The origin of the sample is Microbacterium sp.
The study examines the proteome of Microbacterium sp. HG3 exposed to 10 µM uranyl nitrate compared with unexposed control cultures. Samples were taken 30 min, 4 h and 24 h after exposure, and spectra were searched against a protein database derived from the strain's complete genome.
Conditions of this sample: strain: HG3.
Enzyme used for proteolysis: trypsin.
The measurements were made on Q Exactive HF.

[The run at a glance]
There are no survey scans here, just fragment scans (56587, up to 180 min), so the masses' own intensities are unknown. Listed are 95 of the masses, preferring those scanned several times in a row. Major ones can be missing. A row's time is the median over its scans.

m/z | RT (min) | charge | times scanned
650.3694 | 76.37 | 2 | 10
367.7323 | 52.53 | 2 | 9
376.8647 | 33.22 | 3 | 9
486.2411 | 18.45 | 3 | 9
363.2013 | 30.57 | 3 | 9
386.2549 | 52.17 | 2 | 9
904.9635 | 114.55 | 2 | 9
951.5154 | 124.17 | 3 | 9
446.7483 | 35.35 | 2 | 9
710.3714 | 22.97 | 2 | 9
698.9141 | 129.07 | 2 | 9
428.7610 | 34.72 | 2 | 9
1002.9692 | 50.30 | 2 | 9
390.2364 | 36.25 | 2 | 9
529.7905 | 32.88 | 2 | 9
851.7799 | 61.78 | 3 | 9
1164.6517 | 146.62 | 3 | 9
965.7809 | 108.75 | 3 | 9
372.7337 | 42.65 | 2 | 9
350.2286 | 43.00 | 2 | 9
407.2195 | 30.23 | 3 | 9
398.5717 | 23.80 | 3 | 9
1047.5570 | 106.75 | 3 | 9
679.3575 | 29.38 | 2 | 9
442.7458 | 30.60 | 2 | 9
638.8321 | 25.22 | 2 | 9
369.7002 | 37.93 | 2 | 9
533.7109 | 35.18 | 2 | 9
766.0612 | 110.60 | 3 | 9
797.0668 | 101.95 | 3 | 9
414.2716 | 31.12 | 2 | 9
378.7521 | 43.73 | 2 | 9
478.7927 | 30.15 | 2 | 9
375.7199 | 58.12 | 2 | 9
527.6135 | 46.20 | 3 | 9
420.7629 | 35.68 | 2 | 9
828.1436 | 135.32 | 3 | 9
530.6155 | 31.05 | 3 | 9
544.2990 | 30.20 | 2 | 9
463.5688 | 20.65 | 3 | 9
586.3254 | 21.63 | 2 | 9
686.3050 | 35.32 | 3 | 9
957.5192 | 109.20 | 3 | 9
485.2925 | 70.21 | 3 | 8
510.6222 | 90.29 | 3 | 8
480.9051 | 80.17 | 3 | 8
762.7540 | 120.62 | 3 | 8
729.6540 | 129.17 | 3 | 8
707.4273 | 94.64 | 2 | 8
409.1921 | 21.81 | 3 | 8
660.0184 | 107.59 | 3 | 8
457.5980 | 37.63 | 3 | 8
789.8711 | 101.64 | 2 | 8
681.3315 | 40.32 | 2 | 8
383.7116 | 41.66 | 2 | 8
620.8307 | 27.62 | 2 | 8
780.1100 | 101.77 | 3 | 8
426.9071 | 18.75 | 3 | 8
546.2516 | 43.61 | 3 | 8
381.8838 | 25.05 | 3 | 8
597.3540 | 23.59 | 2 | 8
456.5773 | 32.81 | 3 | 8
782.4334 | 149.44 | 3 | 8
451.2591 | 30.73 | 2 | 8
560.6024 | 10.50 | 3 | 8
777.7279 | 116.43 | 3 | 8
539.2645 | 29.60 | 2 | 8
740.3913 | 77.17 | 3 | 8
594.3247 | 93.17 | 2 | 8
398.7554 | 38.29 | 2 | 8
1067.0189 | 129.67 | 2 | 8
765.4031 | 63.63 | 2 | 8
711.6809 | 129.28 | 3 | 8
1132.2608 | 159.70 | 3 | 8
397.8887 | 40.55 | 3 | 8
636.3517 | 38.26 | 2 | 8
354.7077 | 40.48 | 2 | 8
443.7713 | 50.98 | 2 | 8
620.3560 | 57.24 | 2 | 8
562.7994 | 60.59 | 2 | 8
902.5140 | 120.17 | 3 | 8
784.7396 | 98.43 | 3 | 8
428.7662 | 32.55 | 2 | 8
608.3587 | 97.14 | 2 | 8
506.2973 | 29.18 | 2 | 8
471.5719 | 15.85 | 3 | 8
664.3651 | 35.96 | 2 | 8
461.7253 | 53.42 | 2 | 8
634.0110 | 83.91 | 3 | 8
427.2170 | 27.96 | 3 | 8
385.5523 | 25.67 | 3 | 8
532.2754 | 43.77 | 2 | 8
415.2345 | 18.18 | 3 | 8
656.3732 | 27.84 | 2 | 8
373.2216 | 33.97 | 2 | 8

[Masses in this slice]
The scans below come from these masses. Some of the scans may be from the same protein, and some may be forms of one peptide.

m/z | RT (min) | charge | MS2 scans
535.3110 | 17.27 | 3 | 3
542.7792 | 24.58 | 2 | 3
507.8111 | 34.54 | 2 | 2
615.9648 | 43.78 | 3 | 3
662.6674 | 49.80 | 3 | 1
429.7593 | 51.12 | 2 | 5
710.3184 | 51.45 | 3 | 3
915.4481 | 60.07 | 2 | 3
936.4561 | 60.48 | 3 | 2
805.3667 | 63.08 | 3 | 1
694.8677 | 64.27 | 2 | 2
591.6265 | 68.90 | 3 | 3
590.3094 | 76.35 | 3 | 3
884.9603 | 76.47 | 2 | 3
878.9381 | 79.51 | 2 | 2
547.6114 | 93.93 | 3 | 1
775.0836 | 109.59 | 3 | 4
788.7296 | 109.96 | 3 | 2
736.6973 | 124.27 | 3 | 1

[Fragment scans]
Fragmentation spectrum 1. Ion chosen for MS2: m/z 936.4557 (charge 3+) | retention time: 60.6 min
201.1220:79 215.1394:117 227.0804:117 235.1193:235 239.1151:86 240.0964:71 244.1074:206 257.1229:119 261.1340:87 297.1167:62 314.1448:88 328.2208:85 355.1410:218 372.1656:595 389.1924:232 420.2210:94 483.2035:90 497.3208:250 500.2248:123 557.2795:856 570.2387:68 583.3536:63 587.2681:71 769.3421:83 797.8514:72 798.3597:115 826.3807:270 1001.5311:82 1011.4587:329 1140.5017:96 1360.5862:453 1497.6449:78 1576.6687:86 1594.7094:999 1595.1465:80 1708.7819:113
Possible peptides: {"WGQQSSVTLLLPHGYEGQGPDHSSAR": "90%"}
Fragment assignments: 420.22 y4 | 557.28 y5 +H | 826.38 y8 +GPD | 1011.46 y10 +GQ | 1140.50 y11 +E | 1360.59 y13 +GY | 1497.64 y14 +H | 1594.71 y15 +P | 797.85 y15^2 | 244.11 b2 +WG | 372.17 b3 +Q | 500.22 b4 +Q | 355.14 b3-NH3 | 483.20 b4-NH3 | 201.12 int VT | 215.14 int TL | 235.12 int PH | 257.12 int QQ | 314.14 int GQQ | 328.22 int TLL | 798.36 y15^2 isotope

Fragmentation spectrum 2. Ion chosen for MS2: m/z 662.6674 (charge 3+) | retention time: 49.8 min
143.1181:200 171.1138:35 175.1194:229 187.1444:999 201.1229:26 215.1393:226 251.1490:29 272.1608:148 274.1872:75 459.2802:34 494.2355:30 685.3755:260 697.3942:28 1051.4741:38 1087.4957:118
Possible peptides: {"TLGIEYMHIQDPEQRR": "90%"}
Fragment assignments: 175.12 y1 +R | 459.28 y3 +QR | 685.38 y5 +PE | 215.14 b2 +TL | 272.16 b3 +G | 187.14 a2 | 143.12 int LG-CO | 171.11 int LG | 251.15 int HI | 494.24 int HIQD

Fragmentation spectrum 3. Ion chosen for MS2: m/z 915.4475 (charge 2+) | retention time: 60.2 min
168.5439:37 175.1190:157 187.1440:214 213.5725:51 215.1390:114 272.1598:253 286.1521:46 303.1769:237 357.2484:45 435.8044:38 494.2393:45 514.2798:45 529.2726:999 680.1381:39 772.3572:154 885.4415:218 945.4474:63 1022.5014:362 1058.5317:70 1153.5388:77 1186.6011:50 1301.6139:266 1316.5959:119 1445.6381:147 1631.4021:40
Relative to scan 2, this peptide measures about 156.10 Da lighter. Recurring here: that scan's b2, b3 and y1. Shifted by that mass: scan 2's y3 to 303.18 (y2 here), y5 to 529.27 (y4 here).
Possible peptides: {"TLGIEYMHIQDPEQR": "99%"}
Fragment assignments: 175.12 y1 +R | 303.18 y2 +Q | 529.27 y4 +PE | 772.36 y6 +QD | 885.44 y7 +I | 1022.50 y8 +H | 1153.54 y9 +M | 1316.60 y10 +Y | 1445.64 y11 +E | 215.14 b2 +TL | 272.16 b3 +G | 514.28 b5 +IE | 945.45 b8 +YMH | 1058.53 b9 +I | 1186.60 b10 +Q | 1301.61 b11 +D | 286.15 y2-NH3 | 187.14 a2

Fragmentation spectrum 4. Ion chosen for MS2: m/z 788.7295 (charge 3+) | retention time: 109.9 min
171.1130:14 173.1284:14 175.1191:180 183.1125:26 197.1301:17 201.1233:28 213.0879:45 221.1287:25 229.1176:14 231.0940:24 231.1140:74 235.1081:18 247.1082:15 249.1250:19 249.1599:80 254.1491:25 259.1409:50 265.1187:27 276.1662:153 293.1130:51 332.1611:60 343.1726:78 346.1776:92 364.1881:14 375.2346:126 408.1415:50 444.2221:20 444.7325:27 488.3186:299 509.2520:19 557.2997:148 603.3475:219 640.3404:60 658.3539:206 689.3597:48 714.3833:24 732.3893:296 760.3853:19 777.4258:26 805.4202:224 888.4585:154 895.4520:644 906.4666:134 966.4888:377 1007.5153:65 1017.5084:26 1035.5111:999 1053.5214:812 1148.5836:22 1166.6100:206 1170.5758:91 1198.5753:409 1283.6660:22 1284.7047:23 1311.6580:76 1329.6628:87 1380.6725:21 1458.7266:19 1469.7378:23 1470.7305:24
Possible peptides: {"RADTLTFTEYLSAYEDLVTR": "99%"}
Fragment assignments: 175.12 y1 +R | 276.17 y2 +T | 375.23 y3 +V | 488.32 y4 +L | 603.35 y5 +D | 732.39 y6 +E | 895.45 y7 +Y | 966.49 y8 +A | 1053.52 y9 +S | 1166.61 y10 +L | 1329.66 y11 +Y | 343.17 b3 +RAD | 444.22 b4 +T | 557.30 b5 +L | 658.35 b6 +T | 805.42 b7 +F | 906.47 b8 +T | 1035.51 b9 +E | 1198.58 b10 +Y | 1311.66 b11 +L | 1469.74 b13 +SA | 259.14 y2-NH3 | 714.38 y6-H2O | 1148.58 y10-H2O | 640.34 b6-H2O | 888.46 b8-H2O | 444.73 b8-H2O^2 | 1017.51 b9-H2O | 509.25 b9-H2O^2 | 1380.67 b12-H2O | 777.43 a7 | 1007.52 a9 | 1170.58 a10 | 1283.67 a11 | 173.13 int LS-CO | 183.11 int LS-H2O | 201.12 int LS | 221.13 int TF-CO | 229.12 int DL | 231.11 int TF-H2O | 235.11 int AY | 249.13 int TF | 265.12 int EY-CO | 293.11 int EY | 346.18 int YLS-H2O | 364.19 int YLS | 408.14 int YED | 1470.73 b13 isotope

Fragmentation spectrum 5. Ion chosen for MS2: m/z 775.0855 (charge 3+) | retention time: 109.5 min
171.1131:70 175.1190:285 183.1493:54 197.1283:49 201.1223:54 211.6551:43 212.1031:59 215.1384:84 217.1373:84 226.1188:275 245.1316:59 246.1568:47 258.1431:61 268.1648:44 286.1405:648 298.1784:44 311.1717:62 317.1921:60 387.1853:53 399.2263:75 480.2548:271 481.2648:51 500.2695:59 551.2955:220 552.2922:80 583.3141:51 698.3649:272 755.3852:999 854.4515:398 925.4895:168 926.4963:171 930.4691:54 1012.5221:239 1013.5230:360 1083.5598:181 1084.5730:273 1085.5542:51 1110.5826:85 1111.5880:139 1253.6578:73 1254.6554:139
Possible peptides: {"TVPAKLMIDN[+0.9840]RIVINNHM[+15.9949]AR": "15%", "TVPAKLM[+15.9949]IDN[+0.9840]RIVINNHMAR": "5%", "anything else": "80%"}
The fragments leave the site open.
Fragment assignments for the first candidate: 175.12 y1 +R | 246.16 y2 +A | 1083.56 y9 | 1013.52 y17^2 | 1111.59 y19^2 +VP | 201.12 b2 +TV | 298.18 b3 +P | 1084.57 b10 | 268.16 int VPA

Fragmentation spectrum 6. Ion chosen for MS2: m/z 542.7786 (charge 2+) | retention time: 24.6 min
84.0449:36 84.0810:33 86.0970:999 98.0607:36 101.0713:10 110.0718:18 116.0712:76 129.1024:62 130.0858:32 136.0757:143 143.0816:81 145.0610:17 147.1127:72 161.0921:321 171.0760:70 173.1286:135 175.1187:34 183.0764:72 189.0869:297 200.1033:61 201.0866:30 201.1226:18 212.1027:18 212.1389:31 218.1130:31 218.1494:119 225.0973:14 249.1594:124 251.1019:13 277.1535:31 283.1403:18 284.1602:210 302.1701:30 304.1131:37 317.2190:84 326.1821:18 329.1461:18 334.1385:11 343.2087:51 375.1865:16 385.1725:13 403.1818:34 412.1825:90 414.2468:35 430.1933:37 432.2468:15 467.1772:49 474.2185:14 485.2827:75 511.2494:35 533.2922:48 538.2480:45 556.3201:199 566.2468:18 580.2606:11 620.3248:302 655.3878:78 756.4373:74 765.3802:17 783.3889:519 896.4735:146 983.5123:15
Possible peptides: {"TSIYSTDVAK": "99%"}
Fragment assignments: 147.11 y1 +K | 218.15 y2 +A | 317.22 y3 +V | 432.25 y4 +D | 533.29 y5 +T | 620.32 y6 +S | 783.39 y7 +Y | 896.47 y8 +I | 983.51 y9 +S | 189.09 b2 +TS | 302.17 b3 +I | 129.10 y1-H2O | 130.09 y1-NH3 | 201.12 y2-NH3 | 765.38 y7-H2O | 171.08 b2-H2O | 284.16 b3-H2O | 161.09 a2 | 249.16 int IY-CO | 251.10 int YS | 277.15 int IY | 304.11 int STD | 403.18 int STDV | 467.18 int YSTD | 84.08 K-NH3 immonium | 86.10 L/I immonium | 136.08 Y immonium

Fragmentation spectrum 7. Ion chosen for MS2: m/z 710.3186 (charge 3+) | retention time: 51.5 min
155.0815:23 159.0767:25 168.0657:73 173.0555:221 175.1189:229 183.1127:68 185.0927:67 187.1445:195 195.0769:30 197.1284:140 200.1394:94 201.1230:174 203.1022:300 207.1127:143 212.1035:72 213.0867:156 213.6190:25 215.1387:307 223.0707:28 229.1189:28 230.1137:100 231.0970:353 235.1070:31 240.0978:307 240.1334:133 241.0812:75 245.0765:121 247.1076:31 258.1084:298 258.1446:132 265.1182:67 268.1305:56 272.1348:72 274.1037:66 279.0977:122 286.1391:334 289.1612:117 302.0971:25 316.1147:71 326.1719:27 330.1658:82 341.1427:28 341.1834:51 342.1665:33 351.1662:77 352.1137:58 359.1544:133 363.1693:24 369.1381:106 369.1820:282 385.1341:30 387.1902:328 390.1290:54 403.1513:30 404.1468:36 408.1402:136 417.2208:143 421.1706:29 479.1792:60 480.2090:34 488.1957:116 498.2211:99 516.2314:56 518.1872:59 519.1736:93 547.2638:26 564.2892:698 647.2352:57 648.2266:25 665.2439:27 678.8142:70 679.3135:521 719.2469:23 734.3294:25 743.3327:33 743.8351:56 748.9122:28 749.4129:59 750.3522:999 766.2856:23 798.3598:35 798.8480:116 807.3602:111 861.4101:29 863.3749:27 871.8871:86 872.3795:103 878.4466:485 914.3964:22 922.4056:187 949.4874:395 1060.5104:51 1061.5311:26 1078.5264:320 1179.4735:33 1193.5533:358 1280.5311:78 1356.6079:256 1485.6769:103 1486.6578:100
Possible peptides: {"GDITEQEYDEAKADFQNR": "99%"}
Fragment assignments: 175.12 y1 +R | 289.16 y2 +N | 417.22 y3 +Q | 564.29 y4 +F | 679.31 y5 +D | 750.35 y6 +A | 878.45 y7 +K | 949.49 y8 +A | 1078.53 y9 +E | 1193.55 y10 +D | 1356.61 y11 +Y | 678.81 y11^2 | 743.33 y12^2 +E | 807.36 y13^2 +Q | 871.89 y14^2 +E | 922.41 y15^2 +T | 173.06 b2 +GD | 286.14 b3 +I | 387.19 b4 +T | 516.23 b5 +E | 272.13 y2-NH3 | 547.26 y4-NH3 | 861.41 y7-NH3 | 1060.51 y9-H2O | 734.33 y12-H2O^2 | 798.36 y13-H2O^2 | 798.85 y13-NH3^2 | 863.37 y14-NH3^2 | 268.13 b3-H2O | 498.22 b5-H2O | 258.14 a3 | 187.14 int IT-CO | 197.13 int IT-H2O | 200.14 int AK | 201.12 int DI-CO | 203.10 int TE-CO | 213.09 int TE-H2O | 215.14 int IT | 229.12 int DI | 230.11 int EQ-CO | 231.10 int TE | 240.10 int EQ-H2O | 245.08 int DE | 258.11 int EQ | 279.10 int YD | 316.11 int DEA | 330.17 int DIT | 341.14 int TEQ-H2O | 359.15 int TEQ | 390.13 int EYD-H2O | 408.14 int EYD | 421.17 int QEY | 479.18 int YDEA | 488.20 int TEQE | 743.84 y12^2 isotope

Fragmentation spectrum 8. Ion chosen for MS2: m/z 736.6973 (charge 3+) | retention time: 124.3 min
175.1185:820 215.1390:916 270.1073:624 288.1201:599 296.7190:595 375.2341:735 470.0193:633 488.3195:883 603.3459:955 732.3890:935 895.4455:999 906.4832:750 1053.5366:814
Compared with scan 4, this peptide measures about 156.10 Da lighter. Shared peaks include that scan's y1, y3, y4, y5, y6, y7 and y9. Moved by the same mass: scan 4's b4 to 288.12 (b3 here).
Possible peptides: {"ADTLTFTEYLSAYEDLVTR": "90%"}
Fragment assignments: 175.12 y1 +R | 375.23 y3 +VT | 488.32 y4 +L | 603.35 y5 +D | 732.39 y6 +E | 895.45 y7 +Y | 1053.54 y9 +SA | 288.12 b3 +ADT | 270.11 b3-H2O | 215.14 int TL

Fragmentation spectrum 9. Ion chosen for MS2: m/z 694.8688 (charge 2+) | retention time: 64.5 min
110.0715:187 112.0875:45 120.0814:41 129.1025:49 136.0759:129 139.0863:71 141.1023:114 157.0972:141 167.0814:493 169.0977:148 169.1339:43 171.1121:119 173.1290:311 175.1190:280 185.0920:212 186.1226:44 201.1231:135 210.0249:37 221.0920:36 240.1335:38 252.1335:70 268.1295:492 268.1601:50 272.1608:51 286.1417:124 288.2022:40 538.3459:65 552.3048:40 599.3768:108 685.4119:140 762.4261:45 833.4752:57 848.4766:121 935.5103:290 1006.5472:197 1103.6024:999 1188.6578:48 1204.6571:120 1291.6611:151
Possible peptides: {"PSTPASYFHLLR": "99%"}
Fragment assignments: 175.12 y1 +R | 288.20 y2 +L | 538.35 y4 +HL | 685.41 y5 +F | 848.48 y6 +Y | 935.51 y7 +S | 1006.55 y8 +A | 1103.60 y9 +P | 552.30 y9^2 | 1204.66 y10 +T | 185.09 b2 +PS | 286.14 b3 +T | 167.08 b2-H2O | 268.13 b3-H2O | 157.10 a2 | 141.10 int PA-CO | 169.10 int PA | 110.07 H immonium | 112.09 R-NH3 immonium | 120.08 F immonium | 136.08 Y immonium

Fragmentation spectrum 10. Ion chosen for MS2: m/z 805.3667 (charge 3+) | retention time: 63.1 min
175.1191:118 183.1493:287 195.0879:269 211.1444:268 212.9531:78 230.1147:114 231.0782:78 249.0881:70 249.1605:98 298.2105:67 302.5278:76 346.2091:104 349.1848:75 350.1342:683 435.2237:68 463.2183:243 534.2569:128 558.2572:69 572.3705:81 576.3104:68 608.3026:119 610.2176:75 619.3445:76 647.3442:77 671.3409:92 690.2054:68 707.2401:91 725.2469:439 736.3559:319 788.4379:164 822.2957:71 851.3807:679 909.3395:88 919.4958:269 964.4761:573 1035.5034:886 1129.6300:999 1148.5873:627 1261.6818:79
Possible peptides: {"GHNEGDDPSM[+15.9949]TQPLMTDLIQAK": "85%", "anything else": "15%"}
Fragment assignments: 346.21 y3 +QAK | 572.37 y5 +LI | 788.44 y7 +TD | 919.50 y8 +M | 1129.63 y10 +PL | 195.09 b2 +GH | 610.22 b6 | 725.25 b7 +D | 822.30 b8 +P | 909.34 b9 +S | 707.24 b7-H2O | 558.26 int PLMTD | 671.34 int PLMTDL
Likely interfering peptide: ADYILAIDQGTTSSR [z=2] - 175.12 y1 | 349.18 y3 | 350.13 b3 | 463.22 b4 | 608.30 y6 | 647.34 b6 | 736.36 y7 | 851.38 y8 | 1035.50 y10 | 1148.59 y11 | 1261.68 y12

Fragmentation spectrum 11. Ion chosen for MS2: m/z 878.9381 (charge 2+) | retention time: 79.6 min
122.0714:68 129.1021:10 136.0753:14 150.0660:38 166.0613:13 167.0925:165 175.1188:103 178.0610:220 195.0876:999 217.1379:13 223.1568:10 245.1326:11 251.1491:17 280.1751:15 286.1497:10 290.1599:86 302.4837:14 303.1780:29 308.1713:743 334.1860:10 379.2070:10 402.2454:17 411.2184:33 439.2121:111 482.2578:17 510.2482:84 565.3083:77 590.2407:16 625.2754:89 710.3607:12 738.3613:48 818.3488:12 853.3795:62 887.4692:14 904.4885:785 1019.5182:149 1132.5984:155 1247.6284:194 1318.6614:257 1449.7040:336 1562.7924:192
Possible peptides: {"GHLMADIDPLEYVQR": "99%"}
Fragment assignments: 175.12 y1 +R | 303.18 y2 +Q | 402.25 y3 +V | 565.31 y4 +Y | 904.49 y7 +PLE | 1019.52 y8 +D | 1132.60 y9 +I | 1247.63 y10 +D | 1318.66 y11 +A | 1449.70 y12 +M | 1562.79 y13 +L | 195.09 b2 +GH | 308.17 b3 +L | 439.21 b4 +M | 510.25 b5 +A | 625.28 b6 +D | 738.36 b7 +I | 853.38 b8 +D | 286.15 y2-NH3 | 887.47 y7-NH3 | 290.16 b3-H2O | 167.09 a2 | 280.18 a3 | 411.22 a4 | 482.26 a5 | 710.36 a7 | 217.14 int LM-CO | 223.16 int HL-CO | 245.13 int LM | 251.15 int HL | 136.08 Y immonium

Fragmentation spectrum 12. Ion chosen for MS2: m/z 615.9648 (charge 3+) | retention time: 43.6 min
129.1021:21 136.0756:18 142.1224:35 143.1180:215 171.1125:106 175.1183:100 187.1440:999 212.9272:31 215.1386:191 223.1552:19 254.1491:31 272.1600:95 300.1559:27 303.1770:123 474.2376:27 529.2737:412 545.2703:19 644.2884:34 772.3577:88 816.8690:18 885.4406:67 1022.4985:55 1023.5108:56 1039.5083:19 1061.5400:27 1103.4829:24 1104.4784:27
Against scan 3, this peptide measures about 15.99 Da heavier. Recurring here: that scan's b2, b3, y1, y2, y4, y6, y7 and y8.
Possible peptides: {"TLGIEYM[+15.9949]HIQDPEQR": "99%"}
Fragment assignments: 175.12 y1 +R | 303.18 y2 +Q | 529.27 y4 +PE | 772.36 y6 +QD | 885.44 y7 +I | 1022.50 y8 +H | 215.14 b2 +TL | 272.16 b3 +G | 254.15 b3-H2O | 187.14 a2 | 143.12 int LG-CO | 171.11 int LG | 300.16 int GIE | 136.08 Y immonium | 1023.51 y8 isotope

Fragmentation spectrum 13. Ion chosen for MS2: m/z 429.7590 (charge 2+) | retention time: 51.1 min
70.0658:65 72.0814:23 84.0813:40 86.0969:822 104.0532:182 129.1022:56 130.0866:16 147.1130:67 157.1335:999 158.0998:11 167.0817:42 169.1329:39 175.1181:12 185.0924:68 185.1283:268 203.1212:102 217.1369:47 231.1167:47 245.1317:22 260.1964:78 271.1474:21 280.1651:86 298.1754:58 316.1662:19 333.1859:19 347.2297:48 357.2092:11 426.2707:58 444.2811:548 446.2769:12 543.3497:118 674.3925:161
Possible peptides: {"ALMVPSIK": "99%"}
Fragment assignments: 147.11 y1 +K | 260.20 y2 +I | 347.23 y3 +S | 444.28 y4 +P | 543.35 y5 +V | 674.39 y6 +M | 185.13 b2 +AL | 316.17 b3 +M | 129.10 y1-H2O | 130.09 y1-NH3 | 426.27 y4-H2O | 157.13 a2 | 167.08 int PS-H2O | 185.09 int PS | 203.12 int MV-CO | 217.14 int LM-CO | 231.12 int MV | 245.13 int LM | 280.17 int PSI-H2O | 298.18 int PSI | 70.07 P immonium | 72.08 V immonium | 84.08 K-NH3 immonium | 86.10 L/I immonium | 104.05 M immonium

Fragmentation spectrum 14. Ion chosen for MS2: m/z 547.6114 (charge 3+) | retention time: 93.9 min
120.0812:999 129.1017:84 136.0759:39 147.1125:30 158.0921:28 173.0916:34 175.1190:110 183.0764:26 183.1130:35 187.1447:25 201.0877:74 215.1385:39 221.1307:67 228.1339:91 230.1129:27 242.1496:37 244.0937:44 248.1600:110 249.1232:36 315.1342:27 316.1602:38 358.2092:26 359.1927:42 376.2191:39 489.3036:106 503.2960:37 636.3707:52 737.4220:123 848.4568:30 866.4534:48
Possible peptides: {"LNEAEAFETFLQTK": "99%"}
Fragment assignments: 147.11 y1 +K | 248.16 y2 +T | 376.22 y3 +Q | 489.30 y4 +L | 636.37 y5 +F | 737.42 y6 +T | 866.45 y7 +E | 228.13 b2 +LN | 129.10 y1-H2O | 358.21 y3-H2O | 359.19 y3-NH3 | 848.46 y7-H2O | 173.09 int EA-CO | 183.08 int EA-H2O | 201.09 int EA | 230.11 int QT | 242.15 int LQ | 244.09 int NE | 249.12 int TF | 120.08 F immonium

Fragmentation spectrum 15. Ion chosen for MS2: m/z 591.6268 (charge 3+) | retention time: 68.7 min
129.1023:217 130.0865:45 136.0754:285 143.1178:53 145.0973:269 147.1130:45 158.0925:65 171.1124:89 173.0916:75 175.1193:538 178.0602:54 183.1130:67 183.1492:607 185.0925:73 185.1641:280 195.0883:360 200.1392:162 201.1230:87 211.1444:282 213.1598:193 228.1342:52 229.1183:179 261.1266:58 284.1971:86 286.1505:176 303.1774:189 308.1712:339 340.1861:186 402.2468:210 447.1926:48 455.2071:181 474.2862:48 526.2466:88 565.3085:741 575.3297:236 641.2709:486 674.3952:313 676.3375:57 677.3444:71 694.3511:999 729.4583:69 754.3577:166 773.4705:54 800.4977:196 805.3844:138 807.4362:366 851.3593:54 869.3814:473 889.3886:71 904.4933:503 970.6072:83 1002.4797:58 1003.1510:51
Against scan 11, this peptide measures about 16.00 Da heavier. Recurring here: scan 11's b2, b3, y1, y2, y3, y4 and y7. Shifted by that mass: scan 11's b4 to 455.21, b5 to 526.25, b6 to 641.27, b7 to 754.36, b8 to 869.38.
Possible peptides: {"GHLM[+15.9949]ADIDPLEYVQR": "99%"}
Fragment assignments: 175.12 y1 +R | 303.18 y2 +Q | 402.25 y3 +V | 565.31 y4 +Y | 694.35 y5 +E | 807.44 y6 +L | 904.49 y7 +P | 195.09 b2 +GH | 308.17 b3 +L | 455.21 b4 +M[+15.9949] | 526.25 b5 +A | 641.27 b6 +D | 754.36 b7 +I | 869.38 b8 +D | 158.09 y1-NH3 | 286.15 y2-NH3 | 676.34 y5-H2O | 1002.48 y8-NH3 | 805.38 b8-CH4SO | 183.15 int PL-CO | 200.14 int VQ-CO | 201.12 int DI-CO | 211.14 int PL | 228.13 int VQ | 229.12 int DI | 261.13 int LM[+15.9949] | 340.19 int PLE | 447.19 int LM[+15.9949]AD | 136.08 Y immonium

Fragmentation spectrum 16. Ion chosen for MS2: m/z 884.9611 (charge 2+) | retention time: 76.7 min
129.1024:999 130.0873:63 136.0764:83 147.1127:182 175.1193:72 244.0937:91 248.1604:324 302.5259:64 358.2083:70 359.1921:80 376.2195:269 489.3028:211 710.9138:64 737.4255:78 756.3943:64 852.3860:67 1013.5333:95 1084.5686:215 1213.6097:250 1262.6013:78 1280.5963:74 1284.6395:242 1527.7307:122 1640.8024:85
Compared with scan 14, this peptide measures about 128.10 Da heavier. Recurring here: that scan's y1, y2, y3, y4 and y6.
Possible peptides: {"KLNEAEAFETFLQTK": "99%"}
Fragment assignments: 147.11 y1 +K | 248.16 y2 +T | 376.22 y3 +Q | 489.30 y4 +L | 737.43 y6 +TF | 1013.53 y8 +FE | 1084.57 y9 +A | 1213.61 y10 +E | 1284.64 y11 +A | 1527.73 y13 +NE | 1640.80 y14 +L | 756.39 b7 | 129.10 y1-H2O | 130.09 y1-NH3 | 358.21 y3-H2O | 359.19 y3-NH3 | 1262.60 b11-H2O | 244.09 int NE

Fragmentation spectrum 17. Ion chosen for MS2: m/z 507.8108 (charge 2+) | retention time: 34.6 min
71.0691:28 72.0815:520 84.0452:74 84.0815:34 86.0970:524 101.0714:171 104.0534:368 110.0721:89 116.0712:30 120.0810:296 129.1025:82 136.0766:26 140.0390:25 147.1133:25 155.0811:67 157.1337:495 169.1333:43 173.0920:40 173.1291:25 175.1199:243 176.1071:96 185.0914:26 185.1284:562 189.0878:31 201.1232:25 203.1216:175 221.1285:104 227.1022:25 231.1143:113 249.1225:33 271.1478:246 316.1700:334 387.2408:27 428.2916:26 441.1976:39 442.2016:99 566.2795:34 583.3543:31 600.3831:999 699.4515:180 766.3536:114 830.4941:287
Compared with scan 13, the neutral mass is about 156.10 Da heavier. The peaks in common include that scan's b2 and b3. Moved by the same mass: scan 13's y4 to 600.38 (y5 here), y5 to 699.45 (y6 here), y6 to 830.49 (y7 here).
Possible peptides: {"ALMVPSIKR": "98%"}
Fragment assignments: 175.12 y1 +R | 600.38 y5 | 699.45 y6 +V | 830.49 y7 +M | 185.13 b2 +AL | 316.17 b3 +M | 583.35 y5-NH3 | 157.13 a2 | 173.13 int SI-CO | 185.09 int PS | 201.12 int SI | 203.12 int MV-CO | 231.11 int MV | 72.08 V immonium | 84.08 K-NH3 immonium | 86.10 L/I immonium | 104.05 M immonium

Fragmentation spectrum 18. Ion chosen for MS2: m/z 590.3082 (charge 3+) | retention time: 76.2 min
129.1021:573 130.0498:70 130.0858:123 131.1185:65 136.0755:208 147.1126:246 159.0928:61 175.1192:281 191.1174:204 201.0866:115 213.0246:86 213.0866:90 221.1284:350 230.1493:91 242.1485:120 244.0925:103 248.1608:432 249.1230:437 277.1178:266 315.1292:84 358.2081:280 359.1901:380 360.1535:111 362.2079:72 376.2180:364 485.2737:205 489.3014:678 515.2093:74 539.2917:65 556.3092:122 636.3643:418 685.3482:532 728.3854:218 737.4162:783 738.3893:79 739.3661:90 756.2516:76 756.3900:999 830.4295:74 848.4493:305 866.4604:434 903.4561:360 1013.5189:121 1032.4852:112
The same neutral mass as scan 16, at another charge and at about the same time. The peaks in common include scan 16's b7, y1, y2, y3, y4, y6 and y8.
Possible peptides: {"KLNEAEAFETFLQTK": "99%"}
Fragment assignments: 147.11 y1 +K | 248.16 y2 +T | 376.22 y3 +Q | 489.30 y4 +L | 636.36 y5 +F | 737.42 y6 +T | 866.46 y7 +E | 1013.52 y8 +F | 485.27 b4 | 556.31 b5 +A | 685.35 b6 +E | 756.39 b7 +A | 903.46 b8 +F | 1032.49 b9 +E | 129.10 y1-H2O | 130.09 y1-NH3 | 230.15 y2-H2O | 358.21 y3-H2O | 359.19 y3-NH3 | 848.45 y7-H2O | 738.39 b7-H2O | 739.37 b7-NH3 | 201.09 int EA | 221.13 int TF-CO | 242.15 int LQ | 244.09 int NE | 249.12 int TF | 277.12 int FE | 315.13 int NEA | 362.21 int TFL

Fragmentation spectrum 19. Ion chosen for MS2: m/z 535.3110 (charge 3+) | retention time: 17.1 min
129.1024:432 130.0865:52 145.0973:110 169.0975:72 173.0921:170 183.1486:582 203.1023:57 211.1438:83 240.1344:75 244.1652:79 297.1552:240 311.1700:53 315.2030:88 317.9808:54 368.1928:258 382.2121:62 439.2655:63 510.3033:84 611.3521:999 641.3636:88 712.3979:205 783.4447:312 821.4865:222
Possible peptides: {"TTAKPAAAAPIPAQAPK": "90%"}
Fragment assignments: 244.17 y2 +PK | 315.20 y3 +A | 611.35 y6 +PAQ | 821.49 y8 +PI | 203.10 b2 +TT | 641.36 b7 | 712.40 b8 +A | 783.44 b9 +A | 129.10 y1-H2O | 130.09 y1-NH3 | 145.10 int TA-CO | 169.10 int PA | 173.09 int TA | 183.15 int PI-CO | 211.14 int PI | 240.13 int PAA | 297.16 int PAQ | 311.17 int PAAA | 368.19 int PAQA

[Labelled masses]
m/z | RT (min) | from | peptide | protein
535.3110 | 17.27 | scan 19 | TTAKPAAAAPIPAQAPK | Multifunctional oxoglutarate decarboxylase/oxoglutarate dehydrogenase thiamine pyrophosphate-binding subunit/dihydrolipoyllysine-residue succinyltransferase subunit (A0ACD4B2P6)
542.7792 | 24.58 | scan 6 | TSIYSTDVAK | Multifunctional oxoglutarate decarboxylase/oxoglutarate dehydrogenase thiamine pyrophosphate-binding subunit/dihydrolipoyllysine-residue succinyltransferase subunit (A0ACD4B2P6)
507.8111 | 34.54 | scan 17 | ALMVPSIKR | Multifunctional oxoglutarate decarboxylase/oxoglutarate dehydrogenase thiamine pyrophosphate-binding subunit/dihydrolipoyllysine-residue succinyltransferase subunit (A0ACD4B2P6)
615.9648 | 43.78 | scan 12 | TLGIEYM[+15.9949]HIQDPEQR | Multifunctional oxoglutarate decarboxylase/oxoglutarate dehydrogenase thiamine pyrophosphate-binding subunit/dihydrolipoyllysine-residue succinyltransferase subunit (A0ACD4B2P6)
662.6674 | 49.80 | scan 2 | TLGIEYMHIQDPEQRR | Multifunctional oxoglutarate decarboxylase/oxoglutarate dehydrogenase thiamine pyrophosphate-binding subunit/dihydrolipoyllysine-residue succinyltransferase subunit (A0ACD4B2P6)
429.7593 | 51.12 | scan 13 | ALMVPSIK | Multifunctional oxoglutarate decarboxylase/oxoglutarate dehydrogenase thiamine pyrophosphate-binding subunit/dihydrolipoyllysine-residue succinyltransferase subunit (A0ACD4B2P6)
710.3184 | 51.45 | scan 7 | GDITEQEYDEAKADFQNR | Multifunctional oxoglutarate decarboxylase/oxoglutarate dehydrogenase thiamine pyrophosphate-binding subunit/dihydrolipoyllysine-residue succinyltransferase subunit (A0ACD4B2P6)
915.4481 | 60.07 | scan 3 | TLGIEYMHIQDPEQR | Multifunctional oxoglutarate decarboxylase/oxoglutarate dehydrogenase thiamine pyrophosphate-binding subunit/dihydrolipoyllysine-residue succinyltransferase subunit (A0ACD4B2P6)
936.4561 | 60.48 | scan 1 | WGQQSSVTLLLPHGYEGQGPDHSSAR | Multifunctional oxoglutarate decarboxylase/oxoglutarate dehydrogenase thiamine pyrophosphate-binding subunit/dihydrolipoyllysine-residue succinyltransferase subunit (A0ACD4B2P6)
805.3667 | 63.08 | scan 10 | GHNEGDDPSM[+15.9949]TQPLMTDLIQAK | Multifunctional oxoglutarate decarboxylase/oxoglutarate dehydrogenase thiamine pyrophosphate-binding subunit/dihydrolipoyllysine-residue succinyltransferase subunit (A0ACD4B2P6)
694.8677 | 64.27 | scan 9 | PSTPASYFHLLR | Multifunctional oxoglutarate decarboxylase/oxoglutarate dehydrogenase thiamine pyrophosphate-binding subunit/dihydrolipoyllysine-residue succinyltransferase subunit (A0ACD4B2P6)
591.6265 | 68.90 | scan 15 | GHLM[+15.9949]ADIDPLEYVQR | Multifunctional oxoglutarate decarboxylase/oxoglutarate dehydrogenase thiamine pyrophosphate-binding subunit/dihydrolipoyllysine-residue succinyltransferase subunit (A0ACD4B2P6)
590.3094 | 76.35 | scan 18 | KLNEAEAFETFLQTK | Multifunctional oxoglutarate decarboxylase/oxoglutarate dehydrogenase thiamine pyrophosphate-binding subunit/dihydrolipoyllysine-residue succinyltransferase subunit (A0ACD4B2P6)
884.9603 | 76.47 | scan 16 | KLNEAEAFETFLQTK | Multifunctional oxoglutarate decarboxylase/oxoglutarate dehydrogenase thiamine pyrophosphate-binding subunit/dihydrolipoyllysine-residue succinyltransferase subunit (A0ACD4B2P6)
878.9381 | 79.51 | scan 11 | GHLMADIDPLEYVQR | Multifunctional oxoglutarate decarboxylase/oxoglutarate dehydrogenase thiamine pyrophosphate-binding subunit/dihydrolipoyllysine-residue succinyltransferase subunit (A0ACD4B2P6)
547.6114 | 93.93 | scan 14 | LNEAEAFETFLQTK | Multifunctional oxoglutarate decarboxylase/oxoglutarate dehydrogenase thiamine pyrophosphate-binding subunit/dihydrolipoyllysine-residue succinyltransferase subunit (A0ACD4B2P6)
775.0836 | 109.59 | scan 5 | TVPAKLMIDN[+0.9840]RIVINNHM[+15.9949]AR (only a guess) | Multifunctional oxoglutarate decarboxylase/oxoglutarate dehydrogenase thiamine pyrophosphate-binding subunit/dihydrolipoyllysine-residue succinyltransferase subunit (A0ACD4B2P6), if the peptide is right
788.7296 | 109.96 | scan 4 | RADTLTFTEYLSAYEDLVTR | Multifunctional oxoglutarate decarboxylase/oxoglutarate dehydrogenase thiamine pyrophosphate-binding subunit/dihydrolipoyllysine-residue succinyltransferase subunit (A0ACD4B2P6)
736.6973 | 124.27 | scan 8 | ADTLTFTEYLSAYEDLVTR | Multifunctional oxoglutarate decarboxylase/oxoglutarate dehydrogenase thiamine pyrophosphate-binding subunit/dihydrolipoyllysine-residue succinyltransferase subunit (A0ACD4B2P6)

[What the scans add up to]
- Scans 1, 2, 3, 4, 6, 7, 8, 9, 10, 11, 12, 13, 14, 15, 16, 17, 18 and 19: 15 peptides of Multifunctional oxoglutarate decarboxylase/oxoglutarate dehydrogenase thiamine pyrophosphate-binding subunit/dihydrolipoyllysine-residue succinyltransferase subunit (NMQ05_11185, A0ACD4B2P6, Microbacterium maritypicum). These scans cover residues 84-100, 227-254, 402-416, 464-479, 503-517, 702-711, 757-778, 793-810, 1005-1030 and 1048-1059 of its 1228 residues. Scan 5 may belong here too.